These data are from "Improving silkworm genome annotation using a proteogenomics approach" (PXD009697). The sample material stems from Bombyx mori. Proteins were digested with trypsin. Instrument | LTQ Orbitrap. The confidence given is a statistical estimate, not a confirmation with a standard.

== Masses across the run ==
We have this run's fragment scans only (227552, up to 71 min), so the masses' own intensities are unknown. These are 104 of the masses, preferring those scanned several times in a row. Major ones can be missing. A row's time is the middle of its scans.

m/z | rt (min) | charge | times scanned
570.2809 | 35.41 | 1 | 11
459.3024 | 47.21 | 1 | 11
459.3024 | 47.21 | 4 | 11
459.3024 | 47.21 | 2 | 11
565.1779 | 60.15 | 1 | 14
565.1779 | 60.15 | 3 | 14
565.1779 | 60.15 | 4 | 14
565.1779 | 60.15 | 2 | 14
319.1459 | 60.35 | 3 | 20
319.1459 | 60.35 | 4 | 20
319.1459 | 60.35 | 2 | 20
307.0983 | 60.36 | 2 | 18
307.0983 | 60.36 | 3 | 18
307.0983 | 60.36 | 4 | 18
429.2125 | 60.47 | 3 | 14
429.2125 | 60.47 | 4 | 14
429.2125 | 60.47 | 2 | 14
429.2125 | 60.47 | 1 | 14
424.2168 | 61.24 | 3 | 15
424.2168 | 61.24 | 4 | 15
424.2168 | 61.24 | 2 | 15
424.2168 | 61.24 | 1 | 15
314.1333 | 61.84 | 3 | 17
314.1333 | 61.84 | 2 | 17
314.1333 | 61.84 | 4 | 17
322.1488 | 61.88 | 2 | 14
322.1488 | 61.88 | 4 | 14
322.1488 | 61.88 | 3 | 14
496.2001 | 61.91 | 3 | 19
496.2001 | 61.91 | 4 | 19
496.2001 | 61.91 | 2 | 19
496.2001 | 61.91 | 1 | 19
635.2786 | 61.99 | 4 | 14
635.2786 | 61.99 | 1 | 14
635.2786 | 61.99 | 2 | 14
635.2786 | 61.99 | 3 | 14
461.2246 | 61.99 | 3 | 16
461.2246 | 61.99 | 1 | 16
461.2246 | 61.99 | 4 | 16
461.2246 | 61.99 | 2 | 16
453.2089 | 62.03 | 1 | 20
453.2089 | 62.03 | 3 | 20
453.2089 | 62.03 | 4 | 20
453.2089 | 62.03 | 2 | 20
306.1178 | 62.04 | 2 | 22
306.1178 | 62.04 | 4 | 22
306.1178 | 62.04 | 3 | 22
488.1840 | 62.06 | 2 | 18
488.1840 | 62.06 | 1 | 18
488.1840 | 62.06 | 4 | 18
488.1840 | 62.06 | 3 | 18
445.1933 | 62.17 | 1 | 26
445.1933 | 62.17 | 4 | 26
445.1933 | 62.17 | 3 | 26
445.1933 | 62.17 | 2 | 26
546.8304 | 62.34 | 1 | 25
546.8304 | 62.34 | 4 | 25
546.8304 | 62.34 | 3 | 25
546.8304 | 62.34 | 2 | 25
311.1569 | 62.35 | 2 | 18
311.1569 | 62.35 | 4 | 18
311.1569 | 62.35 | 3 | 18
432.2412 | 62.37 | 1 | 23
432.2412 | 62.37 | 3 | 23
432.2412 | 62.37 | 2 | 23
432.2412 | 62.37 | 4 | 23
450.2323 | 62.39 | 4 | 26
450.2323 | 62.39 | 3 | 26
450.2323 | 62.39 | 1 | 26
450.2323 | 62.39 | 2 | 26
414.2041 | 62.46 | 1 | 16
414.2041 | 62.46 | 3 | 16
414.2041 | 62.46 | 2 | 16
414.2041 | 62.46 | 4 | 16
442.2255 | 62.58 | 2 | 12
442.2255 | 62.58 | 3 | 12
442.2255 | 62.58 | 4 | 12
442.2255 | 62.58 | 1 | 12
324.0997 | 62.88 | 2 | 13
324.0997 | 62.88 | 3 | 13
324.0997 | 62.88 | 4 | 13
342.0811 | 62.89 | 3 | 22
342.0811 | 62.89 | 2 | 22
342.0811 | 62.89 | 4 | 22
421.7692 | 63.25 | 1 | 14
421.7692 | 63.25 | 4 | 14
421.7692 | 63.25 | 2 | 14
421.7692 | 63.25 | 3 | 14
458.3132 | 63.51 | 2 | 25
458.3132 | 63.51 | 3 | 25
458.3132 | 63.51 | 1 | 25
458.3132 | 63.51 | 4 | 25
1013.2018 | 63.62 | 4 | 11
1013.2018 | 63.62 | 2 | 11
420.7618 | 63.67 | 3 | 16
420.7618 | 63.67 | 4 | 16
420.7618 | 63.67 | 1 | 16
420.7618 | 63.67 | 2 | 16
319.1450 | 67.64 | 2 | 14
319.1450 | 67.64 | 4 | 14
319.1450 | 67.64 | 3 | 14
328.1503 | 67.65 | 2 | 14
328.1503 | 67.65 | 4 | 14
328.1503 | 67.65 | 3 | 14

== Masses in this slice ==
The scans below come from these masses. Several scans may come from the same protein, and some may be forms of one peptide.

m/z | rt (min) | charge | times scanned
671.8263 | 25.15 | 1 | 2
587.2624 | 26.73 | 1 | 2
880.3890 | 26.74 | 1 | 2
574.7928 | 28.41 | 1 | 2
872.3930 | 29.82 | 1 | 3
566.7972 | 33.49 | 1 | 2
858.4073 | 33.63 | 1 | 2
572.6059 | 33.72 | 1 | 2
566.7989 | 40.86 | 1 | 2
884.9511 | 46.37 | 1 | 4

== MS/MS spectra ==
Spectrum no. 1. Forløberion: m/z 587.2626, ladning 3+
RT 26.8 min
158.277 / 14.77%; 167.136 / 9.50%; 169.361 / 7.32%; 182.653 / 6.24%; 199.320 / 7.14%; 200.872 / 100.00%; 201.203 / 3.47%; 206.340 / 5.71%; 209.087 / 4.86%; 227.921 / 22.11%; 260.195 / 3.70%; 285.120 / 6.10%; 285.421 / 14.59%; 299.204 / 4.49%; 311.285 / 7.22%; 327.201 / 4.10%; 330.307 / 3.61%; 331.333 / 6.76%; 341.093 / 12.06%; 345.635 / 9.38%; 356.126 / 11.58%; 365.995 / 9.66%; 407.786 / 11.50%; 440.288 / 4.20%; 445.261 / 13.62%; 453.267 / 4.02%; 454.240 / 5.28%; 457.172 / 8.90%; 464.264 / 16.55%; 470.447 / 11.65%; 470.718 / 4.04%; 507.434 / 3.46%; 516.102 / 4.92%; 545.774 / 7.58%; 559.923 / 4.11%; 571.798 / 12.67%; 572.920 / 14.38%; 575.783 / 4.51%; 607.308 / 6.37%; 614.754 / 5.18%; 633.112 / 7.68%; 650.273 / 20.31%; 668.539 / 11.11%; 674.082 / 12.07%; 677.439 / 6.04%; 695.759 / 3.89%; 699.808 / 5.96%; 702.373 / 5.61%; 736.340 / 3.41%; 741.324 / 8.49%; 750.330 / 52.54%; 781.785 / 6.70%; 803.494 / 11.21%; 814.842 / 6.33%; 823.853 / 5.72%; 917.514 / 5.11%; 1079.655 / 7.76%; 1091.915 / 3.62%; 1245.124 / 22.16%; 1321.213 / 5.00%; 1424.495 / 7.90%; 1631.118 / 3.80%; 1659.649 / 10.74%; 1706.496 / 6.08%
Annotated peaks:
614.754  y10^2+
650.273  y11^2+
699.808  y12^2+
750.330  y13^2+
823.853  y14^2+
741.324  y13-H2O^2+
814.842  y14-H2O^2+
Proposed peptide: IM(ox)TVAIDADEDEHQ(deam)R
Match confidence: 45%
From: Protein disulfide-isomerase (PDI, Q9GPH2), if the peptide is right

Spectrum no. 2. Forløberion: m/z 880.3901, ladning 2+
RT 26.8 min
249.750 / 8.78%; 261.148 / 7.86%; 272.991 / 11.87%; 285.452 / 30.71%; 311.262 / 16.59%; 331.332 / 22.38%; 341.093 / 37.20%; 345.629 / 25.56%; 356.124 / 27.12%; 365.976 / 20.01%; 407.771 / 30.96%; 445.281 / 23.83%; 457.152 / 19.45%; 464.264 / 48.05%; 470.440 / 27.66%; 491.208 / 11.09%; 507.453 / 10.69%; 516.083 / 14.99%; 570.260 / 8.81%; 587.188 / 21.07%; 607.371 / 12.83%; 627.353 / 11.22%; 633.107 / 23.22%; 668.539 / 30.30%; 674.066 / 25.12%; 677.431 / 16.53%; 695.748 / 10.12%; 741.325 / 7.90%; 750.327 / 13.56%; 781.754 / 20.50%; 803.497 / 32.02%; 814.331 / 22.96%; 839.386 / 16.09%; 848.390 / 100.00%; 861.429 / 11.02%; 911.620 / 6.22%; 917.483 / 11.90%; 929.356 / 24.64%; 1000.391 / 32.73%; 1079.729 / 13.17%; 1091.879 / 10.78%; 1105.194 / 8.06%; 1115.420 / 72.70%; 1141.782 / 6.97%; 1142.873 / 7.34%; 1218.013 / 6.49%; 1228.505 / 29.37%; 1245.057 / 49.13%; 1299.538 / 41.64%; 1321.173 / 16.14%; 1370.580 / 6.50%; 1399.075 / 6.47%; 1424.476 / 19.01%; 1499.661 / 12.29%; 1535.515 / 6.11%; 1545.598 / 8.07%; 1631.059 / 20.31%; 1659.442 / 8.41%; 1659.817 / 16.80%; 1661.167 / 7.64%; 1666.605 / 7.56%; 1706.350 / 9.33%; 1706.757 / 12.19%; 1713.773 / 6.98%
Annotated peaks:
570.260  y4
814.331  y6
929.356  y7
1000.391  y8
1115.420  y9
1228.505  y10
1299.538  y11
1499.661  y13
750.327  y13^2+
741.325  y13-H2O^2+
627.353  b6-H2O
848.390  precursor-CH4SO^2+
Proposed peptide: IM(ox)TVAIDADEDEHQ(deam)R
Match confidence: 95%
From: Protein disulfide-isomerase (PDI, Q9GPH2)

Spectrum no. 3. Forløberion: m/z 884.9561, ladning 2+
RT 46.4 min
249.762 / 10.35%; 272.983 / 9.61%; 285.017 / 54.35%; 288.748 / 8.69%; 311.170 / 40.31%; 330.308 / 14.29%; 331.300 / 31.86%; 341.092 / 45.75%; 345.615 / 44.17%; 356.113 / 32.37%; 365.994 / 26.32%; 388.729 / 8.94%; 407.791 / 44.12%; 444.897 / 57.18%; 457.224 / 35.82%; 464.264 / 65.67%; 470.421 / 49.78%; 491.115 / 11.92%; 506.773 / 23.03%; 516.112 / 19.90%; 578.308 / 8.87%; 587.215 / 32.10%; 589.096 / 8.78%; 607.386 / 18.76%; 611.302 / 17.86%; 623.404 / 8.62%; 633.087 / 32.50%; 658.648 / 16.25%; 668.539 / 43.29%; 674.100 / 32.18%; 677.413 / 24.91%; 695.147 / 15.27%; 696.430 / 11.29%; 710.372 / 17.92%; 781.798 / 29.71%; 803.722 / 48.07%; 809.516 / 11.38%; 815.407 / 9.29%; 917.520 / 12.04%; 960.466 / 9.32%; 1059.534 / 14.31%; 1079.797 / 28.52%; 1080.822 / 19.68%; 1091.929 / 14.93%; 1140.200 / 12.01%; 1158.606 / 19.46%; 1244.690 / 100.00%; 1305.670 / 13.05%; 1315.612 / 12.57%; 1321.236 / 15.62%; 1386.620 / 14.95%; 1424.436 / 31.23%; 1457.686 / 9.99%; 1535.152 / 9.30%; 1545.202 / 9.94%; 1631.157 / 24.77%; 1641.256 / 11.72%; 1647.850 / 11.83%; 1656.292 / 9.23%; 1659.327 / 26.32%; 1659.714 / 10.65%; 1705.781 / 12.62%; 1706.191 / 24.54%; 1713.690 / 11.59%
Annotated peaks:
611.302  y5
710.372  y6
1315.612  y11
1457.686  y13
960.466  b9
1059.534  b10
1158.606  b11
1305.670  b12
Proposed peptide: VLVAAN(deam)FDEVVFDTTK
Match confidence: 75%
From: Protein disulfide-isomerase (PDI, Q9GPH2), if the peptide is right

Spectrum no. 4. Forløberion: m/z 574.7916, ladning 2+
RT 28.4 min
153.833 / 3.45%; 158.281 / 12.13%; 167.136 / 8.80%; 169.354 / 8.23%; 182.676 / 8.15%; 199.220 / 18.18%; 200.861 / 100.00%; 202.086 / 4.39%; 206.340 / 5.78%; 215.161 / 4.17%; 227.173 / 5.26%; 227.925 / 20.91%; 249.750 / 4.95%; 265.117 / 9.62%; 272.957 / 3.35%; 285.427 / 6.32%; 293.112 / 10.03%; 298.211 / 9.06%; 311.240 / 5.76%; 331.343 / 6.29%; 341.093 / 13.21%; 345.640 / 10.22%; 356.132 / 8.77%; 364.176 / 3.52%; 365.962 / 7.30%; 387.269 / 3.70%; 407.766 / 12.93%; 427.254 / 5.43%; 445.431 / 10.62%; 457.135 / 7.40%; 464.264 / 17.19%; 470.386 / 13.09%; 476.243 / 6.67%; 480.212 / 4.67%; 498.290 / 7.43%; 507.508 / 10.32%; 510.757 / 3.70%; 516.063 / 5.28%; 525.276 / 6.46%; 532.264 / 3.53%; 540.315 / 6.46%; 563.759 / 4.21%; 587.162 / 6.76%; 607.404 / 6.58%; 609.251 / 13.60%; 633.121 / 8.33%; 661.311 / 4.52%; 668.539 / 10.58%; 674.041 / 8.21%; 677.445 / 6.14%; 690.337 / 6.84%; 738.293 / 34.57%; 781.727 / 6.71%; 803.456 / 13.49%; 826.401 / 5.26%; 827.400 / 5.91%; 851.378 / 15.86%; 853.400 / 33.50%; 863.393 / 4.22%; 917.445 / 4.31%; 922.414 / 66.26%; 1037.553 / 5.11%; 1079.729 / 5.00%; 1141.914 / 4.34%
Annotated peaks:
480.212  y4
609.251  y5
738.293  y6
851.378  y7
922.414  y8
227.173  b2
298.211  b3
427.254  int(IALE)
Proposed peptide: LIALEQ(deam)DM(ox)AK
Match confidence: 99%
From: Protein disulfide-isomerase (PDI, Q9GPH2)

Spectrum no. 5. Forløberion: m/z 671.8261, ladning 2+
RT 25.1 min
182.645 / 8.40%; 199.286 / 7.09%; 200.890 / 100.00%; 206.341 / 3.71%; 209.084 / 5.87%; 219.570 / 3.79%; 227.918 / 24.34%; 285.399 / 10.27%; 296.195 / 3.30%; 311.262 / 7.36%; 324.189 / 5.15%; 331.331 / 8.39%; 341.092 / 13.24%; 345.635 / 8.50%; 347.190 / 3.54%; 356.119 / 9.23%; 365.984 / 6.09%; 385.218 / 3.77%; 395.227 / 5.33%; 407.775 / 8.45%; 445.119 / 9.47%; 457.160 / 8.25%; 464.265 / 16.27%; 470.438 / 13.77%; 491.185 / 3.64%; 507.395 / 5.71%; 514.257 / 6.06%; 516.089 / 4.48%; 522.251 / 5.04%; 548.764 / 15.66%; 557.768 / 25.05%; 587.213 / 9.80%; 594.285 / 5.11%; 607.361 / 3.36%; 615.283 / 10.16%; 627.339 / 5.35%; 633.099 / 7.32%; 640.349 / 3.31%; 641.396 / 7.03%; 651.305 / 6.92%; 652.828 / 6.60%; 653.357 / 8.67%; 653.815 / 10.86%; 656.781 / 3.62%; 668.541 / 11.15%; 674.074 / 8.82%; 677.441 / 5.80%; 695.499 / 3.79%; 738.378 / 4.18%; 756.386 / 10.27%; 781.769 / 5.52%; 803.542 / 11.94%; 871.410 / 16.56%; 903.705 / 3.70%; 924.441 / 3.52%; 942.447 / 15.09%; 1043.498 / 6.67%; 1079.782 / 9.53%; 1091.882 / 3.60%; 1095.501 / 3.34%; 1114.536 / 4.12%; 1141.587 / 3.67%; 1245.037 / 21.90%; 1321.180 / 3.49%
Annotated peaks:
385.218  y3
514.257  y4
627.339  y5
756.386  y6
871.410  y7
942.447  y8
1043.498  y9
522.251  y9^2+
1114.536  y10
557.768  y10^2+
615.283  y11^2+
738.378  y6-H2O
924.441  y8-H2O
548.764  y10-H2O^2+
Proposed peptide: IDATAN(deam)ELEHTK
Match confidence: 99%
From: Protein disulfide-isomerase (PDI, Q9GPH2)

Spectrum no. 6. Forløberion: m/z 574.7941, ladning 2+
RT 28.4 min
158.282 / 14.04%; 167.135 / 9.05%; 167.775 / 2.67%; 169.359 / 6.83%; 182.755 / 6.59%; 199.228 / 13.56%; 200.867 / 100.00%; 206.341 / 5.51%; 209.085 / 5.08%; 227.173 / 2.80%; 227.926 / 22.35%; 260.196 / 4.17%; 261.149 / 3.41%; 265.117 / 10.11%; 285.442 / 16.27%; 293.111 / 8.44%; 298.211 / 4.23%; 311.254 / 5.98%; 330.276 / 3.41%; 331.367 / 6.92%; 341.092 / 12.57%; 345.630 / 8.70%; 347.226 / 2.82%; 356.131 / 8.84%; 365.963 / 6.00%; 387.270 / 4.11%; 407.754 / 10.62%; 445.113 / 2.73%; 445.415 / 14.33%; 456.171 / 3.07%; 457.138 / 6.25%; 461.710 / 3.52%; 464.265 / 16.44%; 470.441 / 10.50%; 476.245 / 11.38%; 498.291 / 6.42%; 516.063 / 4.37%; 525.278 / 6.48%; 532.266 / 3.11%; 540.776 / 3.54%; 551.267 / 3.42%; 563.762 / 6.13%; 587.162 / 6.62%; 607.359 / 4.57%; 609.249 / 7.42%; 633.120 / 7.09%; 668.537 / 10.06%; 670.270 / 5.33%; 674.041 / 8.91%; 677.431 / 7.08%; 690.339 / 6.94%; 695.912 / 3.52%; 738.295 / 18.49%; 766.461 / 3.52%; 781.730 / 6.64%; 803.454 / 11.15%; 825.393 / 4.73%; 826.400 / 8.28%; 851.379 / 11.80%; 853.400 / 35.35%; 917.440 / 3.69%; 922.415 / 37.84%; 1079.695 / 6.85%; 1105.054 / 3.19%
Annotated peaks:
609.249  y5
738.295  y6
851.379  y7
922.415  y8
461.710  y8^2+
227.173  b2
298.211  b3
Proposed peptide: LIALEQ(deam)DM(ox)AK
Match confidence: 40%
From: Protein disulfide-isomerase (PDI, Q9GPH2), if the peptide is right

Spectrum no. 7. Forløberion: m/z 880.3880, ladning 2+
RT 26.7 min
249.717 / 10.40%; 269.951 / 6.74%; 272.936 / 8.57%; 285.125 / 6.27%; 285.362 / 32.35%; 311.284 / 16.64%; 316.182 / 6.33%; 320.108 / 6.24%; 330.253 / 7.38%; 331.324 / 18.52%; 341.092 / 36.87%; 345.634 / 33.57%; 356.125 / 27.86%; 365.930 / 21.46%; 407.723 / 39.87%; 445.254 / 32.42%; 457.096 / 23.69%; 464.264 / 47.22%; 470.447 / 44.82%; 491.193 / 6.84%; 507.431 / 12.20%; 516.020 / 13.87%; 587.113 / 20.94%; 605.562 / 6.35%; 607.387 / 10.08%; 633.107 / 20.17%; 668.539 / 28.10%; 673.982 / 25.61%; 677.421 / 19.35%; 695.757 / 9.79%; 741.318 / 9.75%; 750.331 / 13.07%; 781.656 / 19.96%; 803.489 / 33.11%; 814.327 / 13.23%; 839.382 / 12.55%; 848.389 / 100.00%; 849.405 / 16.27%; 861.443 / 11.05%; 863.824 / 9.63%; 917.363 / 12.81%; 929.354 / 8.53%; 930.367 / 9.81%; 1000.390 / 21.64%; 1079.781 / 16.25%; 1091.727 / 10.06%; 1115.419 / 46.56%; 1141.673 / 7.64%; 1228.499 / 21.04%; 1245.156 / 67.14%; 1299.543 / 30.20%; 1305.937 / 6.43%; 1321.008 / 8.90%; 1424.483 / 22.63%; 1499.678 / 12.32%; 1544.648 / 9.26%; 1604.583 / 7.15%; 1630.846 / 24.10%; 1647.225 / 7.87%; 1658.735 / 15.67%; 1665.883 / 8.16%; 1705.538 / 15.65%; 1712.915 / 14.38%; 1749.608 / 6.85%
Same precursor as scan 2 and at about the same time. Recurring here: scan 2's y6, y7, y8, y9, y10, y11 and y13^2+.
Annotated peaks:
814.327  y6
929.354  y7
1000.390  y8
1115.419  y9
1228.499  y10
1299.543  y11
750.331  y13^2+
741.318  y13-H2O^2+
848.389  precursor-CH4SO^2+
Proposed peptide: IM(ox)TVAIDADEDEHQ(deam)R
Match confidence: 85%
From: Protein disulfide-isomerase (PDI, Q9GPH2)

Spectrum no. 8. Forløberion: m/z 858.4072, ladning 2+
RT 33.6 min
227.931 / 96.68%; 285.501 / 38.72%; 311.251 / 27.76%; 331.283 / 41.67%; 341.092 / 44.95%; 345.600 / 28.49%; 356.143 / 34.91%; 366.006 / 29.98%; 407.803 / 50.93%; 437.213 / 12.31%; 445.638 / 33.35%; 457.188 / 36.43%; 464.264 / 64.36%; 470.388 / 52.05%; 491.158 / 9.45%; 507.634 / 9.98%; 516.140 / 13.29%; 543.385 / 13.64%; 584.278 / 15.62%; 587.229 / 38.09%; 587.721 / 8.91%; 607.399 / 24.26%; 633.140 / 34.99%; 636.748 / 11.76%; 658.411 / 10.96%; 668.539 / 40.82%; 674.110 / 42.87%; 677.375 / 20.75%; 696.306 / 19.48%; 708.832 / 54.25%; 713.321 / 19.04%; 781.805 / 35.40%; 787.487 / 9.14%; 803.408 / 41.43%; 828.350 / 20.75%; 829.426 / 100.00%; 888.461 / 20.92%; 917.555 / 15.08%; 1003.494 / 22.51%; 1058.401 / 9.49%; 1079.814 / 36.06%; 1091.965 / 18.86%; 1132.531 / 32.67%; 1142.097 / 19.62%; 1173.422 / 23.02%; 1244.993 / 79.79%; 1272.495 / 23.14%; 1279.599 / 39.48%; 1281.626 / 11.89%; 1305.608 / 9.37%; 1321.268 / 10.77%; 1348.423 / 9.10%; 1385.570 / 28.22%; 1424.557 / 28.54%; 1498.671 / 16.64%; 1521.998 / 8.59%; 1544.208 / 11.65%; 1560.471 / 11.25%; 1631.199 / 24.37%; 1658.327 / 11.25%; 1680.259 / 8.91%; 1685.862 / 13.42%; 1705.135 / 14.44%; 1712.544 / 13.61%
Annotated peaks:
543.385  y5
658.411  y6
888.461  y8
1003.494  y9
1132.531  y10
1279.599  y11
708.832  y12^2+
437.213  b4
584.278  b5
713.321  b6
828.350  b7
1058.401  b9
1173.422  b10
1272.495  b11
636.748  b11^2+
1385.570  b12
1498.671  b13
Proposed peptide: LGEHFEN(deam)DDDVIIAK
Match confidence: 99%
From: Protein disulfide-isomerase (PDI, Q9GPH2)

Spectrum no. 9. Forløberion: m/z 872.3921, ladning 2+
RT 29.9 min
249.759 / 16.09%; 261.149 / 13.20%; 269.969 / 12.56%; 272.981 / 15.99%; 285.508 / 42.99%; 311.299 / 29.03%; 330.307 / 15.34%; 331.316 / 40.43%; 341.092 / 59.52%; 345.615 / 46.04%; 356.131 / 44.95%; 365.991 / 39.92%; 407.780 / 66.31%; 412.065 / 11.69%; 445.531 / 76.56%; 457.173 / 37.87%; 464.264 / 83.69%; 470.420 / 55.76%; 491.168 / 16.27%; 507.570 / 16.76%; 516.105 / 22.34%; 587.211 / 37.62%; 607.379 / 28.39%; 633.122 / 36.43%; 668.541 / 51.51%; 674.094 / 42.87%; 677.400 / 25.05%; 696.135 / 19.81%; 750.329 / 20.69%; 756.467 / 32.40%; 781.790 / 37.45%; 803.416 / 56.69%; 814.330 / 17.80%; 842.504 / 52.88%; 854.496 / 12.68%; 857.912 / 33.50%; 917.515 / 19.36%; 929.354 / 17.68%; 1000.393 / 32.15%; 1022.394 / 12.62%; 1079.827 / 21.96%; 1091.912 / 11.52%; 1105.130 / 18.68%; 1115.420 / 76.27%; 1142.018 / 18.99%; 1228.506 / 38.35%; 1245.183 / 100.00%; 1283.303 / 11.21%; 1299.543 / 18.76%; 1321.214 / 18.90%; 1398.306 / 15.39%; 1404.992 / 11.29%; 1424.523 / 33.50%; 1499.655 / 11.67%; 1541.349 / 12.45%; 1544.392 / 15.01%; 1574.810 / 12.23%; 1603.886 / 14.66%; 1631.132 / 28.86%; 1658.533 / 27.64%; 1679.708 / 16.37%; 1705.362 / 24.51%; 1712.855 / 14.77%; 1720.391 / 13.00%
Against scan 7, the neutral mass is about 15.99 Da lighter. Recurring here: scan 7's y6, y7, y8, y9, y10, y11 and y13^2+.
Annotated peaks:
814.330  y6
929.354  y7
1000.393  y8
1115.420  y9
1228.506  y10
1299.543  y11
1499.655  y13
750.329  y13^2+
Proposed peptide: IMTVAIDADEDEHQ(deam)R
Match confidence: 85%
From: Protein disulfide-isomerase (PDI, Q9GPH2)

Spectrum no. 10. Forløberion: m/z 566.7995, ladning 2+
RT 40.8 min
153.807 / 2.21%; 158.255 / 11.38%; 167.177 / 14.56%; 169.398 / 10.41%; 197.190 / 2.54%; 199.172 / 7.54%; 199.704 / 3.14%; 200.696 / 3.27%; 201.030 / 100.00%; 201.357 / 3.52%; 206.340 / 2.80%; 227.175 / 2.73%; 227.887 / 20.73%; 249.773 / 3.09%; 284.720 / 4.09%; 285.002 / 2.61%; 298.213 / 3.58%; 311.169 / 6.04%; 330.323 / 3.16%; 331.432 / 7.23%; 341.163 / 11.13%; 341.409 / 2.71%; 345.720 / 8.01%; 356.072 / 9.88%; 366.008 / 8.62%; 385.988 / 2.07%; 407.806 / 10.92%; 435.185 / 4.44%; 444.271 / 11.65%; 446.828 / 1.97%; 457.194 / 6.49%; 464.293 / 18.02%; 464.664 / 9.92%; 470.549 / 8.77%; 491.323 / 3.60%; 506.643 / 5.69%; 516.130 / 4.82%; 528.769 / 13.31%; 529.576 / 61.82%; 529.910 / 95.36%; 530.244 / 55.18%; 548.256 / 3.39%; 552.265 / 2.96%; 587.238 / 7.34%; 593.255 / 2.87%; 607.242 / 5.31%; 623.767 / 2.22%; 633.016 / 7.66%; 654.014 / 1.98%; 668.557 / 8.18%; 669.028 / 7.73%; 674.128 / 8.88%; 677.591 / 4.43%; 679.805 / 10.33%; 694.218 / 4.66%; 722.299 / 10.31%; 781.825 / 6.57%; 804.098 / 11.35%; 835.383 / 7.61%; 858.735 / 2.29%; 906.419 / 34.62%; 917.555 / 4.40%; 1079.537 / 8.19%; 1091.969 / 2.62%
Annotated peaks: none
Proposed peptide: no reliable match

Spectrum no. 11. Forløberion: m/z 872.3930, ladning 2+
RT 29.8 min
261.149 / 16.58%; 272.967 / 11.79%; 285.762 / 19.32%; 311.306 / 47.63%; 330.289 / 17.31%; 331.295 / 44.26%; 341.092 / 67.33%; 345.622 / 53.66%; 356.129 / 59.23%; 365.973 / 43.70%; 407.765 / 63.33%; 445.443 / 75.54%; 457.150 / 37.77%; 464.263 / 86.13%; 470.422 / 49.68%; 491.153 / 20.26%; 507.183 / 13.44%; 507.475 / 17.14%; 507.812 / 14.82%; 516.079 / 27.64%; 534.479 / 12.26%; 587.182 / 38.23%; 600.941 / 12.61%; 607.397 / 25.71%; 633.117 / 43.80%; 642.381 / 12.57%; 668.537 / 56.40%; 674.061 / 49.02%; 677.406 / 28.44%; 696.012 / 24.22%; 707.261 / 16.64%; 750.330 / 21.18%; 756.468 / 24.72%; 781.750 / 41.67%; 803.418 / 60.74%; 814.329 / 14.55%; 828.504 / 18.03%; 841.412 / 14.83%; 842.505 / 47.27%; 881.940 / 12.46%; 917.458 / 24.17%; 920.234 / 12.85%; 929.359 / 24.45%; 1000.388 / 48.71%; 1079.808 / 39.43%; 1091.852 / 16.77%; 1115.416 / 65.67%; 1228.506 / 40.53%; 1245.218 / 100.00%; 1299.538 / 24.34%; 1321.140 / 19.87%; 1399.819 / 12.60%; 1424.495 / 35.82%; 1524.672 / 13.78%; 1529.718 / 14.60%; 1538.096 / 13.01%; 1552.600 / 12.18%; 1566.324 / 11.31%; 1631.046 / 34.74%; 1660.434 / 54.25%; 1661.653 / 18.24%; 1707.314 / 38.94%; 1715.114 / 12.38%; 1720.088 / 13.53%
Same precursor as scan 9 and at about the same time. Shared peaks include that scan's y6, y7, y8, y9, y10, y11 and y13^2+.
Annotated peaks:
814.329  y6
929.359  y7
1000.388  y8
1115.416  y9
1228.506  y10
1299.538  y11
750.330  y13^2+
Proposed peptide: IMTVAIDADEDEHQ(deam)R
Match confidence: 85%
From: Protein disulfide-isomerase (PDI, Q9GPH2)

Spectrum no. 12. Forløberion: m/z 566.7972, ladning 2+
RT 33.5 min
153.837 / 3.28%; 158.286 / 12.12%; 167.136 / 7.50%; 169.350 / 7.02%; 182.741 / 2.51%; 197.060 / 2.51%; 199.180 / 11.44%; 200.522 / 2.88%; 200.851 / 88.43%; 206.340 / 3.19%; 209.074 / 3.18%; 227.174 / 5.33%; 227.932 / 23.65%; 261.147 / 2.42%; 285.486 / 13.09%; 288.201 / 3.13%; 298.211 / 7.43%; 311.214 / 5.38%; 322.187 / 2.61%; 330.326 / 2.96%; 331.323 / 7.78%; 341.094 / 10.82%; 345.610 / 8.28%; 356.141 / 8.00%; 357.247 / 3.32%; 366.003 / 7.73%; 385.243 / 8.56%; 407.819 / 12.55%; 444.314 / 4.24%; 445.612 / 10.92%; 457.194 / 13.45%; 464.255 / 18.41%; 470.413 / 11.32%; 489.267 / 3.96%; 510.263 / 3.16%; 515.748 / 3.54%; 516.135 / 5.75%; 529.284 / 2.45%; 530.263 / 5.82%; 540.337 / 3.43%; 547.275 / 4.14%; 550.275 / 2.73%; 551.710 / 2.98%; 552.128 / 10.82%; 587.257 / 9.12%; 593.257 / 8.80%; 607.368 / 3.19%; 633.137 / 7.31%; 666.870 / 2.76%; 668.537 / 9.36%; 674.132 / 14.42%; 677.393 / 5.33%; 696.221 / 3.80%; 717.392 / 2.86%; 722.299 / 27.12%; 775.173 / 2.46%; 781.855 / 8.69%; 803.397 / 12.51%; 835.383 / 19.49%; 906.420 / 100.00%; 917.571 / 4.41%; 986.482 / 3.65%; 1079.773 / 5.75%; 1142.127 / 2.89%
Relative to scan 4, this peptide measures about 15.99 Da lighter. The peaks in common include that scan's b2 and b3. Shifted by that mass: scan 4's y5 to 593.257, y6 to 722.299, y7 to 835.383, y8 to 906.420.
Annotated peaks:
593.257  y5
722.299  y6
835.383  y7
906.420  y8
227.174  b2
298.211  b3
540.337  b5
986.482  b9
199.180  a2
Proposed peptide: LIALEQ(deam)DMAK
Match confidence: 90%
From: Protein disulfide-isomerase (PDI, Q9GPH2)

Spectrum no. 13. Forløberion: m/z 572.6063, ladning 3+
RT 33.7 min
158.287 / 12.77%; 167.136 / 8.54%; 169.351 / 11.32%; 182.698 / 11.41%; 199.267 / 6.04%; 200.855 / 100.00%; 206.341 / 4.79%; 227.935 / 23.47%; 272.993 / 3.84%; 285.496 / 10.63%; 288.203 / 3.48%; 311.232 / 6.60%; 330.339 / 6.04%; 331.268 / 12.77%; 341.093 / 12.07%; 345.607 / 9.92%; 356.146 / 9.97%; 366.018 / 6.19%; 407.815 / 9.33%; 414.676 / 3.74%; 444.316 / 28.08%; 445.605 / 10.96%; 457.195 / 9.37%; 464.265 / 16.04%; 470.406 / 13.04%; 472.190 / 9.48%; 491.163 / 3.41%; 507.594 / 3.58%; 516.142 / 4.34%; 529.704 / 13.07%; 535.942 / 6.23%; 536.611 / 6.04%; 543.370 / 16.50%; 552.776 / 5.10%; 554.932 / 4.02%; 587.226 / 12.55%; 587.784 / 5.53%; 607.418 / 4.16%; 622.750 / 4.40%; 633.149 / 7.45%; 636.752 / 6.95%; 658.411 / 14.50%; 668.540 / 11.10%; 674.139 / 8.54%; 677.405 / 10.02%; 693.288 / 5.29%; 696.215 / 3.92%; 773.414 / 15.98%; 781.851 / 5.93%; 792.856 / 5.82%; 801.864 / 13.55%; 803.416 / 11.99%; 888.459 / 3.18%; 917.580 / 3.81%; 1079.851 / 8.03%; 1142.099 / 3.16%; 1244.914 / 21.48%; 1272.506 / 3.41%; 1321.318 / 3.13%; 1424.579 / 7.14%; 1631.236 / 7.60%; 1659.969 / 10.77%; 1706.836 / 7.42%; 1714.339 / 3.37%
The same neutral mass as scan 8, in a different charge state and at about the same time. Recurring here: that scan's b11, b11^2+, y6 and y8.
Annotated peaks:
444.316  y4
658.411  y6
888.459  y8
801.864  y14^2+
414.676  b7^2+
472.190  b8^2+
529.704  b9^2+
1272.506  b11
636.752  b11^2+
693.288  b12^2+
792.856  y14-H2O^2+
Proposed peptide: LGEHFEN(deam)DDDVIIAK
Match confidence: 85%
From: Protein disulfide-isomerase (PDI, Q9GPH2)

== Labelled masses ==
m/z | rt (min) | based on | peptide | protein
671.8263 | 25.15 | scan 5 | IDATAN(deam)ELEHTK | PDI
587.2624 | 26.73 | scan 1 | IM(ox)TVAIDADEDEHQ(deam)R (only a guess) | PDI, if the peptide is right
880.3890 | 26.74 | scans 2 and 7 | IM(ox)TVAIDADEDEHQ(deam)R | PDI
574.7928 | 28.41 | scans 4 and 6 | LIALEQ(deam)DM(ox)AK | PDI
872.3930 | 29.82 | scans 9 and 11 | IMTVAIDADEDEHQ(deam)R | PDI
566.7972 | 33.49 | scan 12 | LIALEQ(deam)DMAK | PDI
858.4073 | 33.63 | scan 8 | LGEHFEN(deam)DDDVIIAK | PDI
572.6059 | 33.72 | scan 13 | LGEHFEN(deam)DDDVIIAK | PDI
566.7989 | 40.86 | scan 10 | unknown | -
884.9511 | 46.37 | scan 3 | VLVAAN(deam)FDEVVFDTTK (uncertain) | PDI, if the peptide is right

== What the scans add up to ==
- Scans 2, 4, 5, 7, 8, 9, 11, 12 and 13: 4 peptides of Protein disulfide-isomerase (PDI, Q9GPH2). These scans cover residues 284-298, 315-324 and 408-434 of its 494 residues. Scans 1, 3 and 6 may belong here too.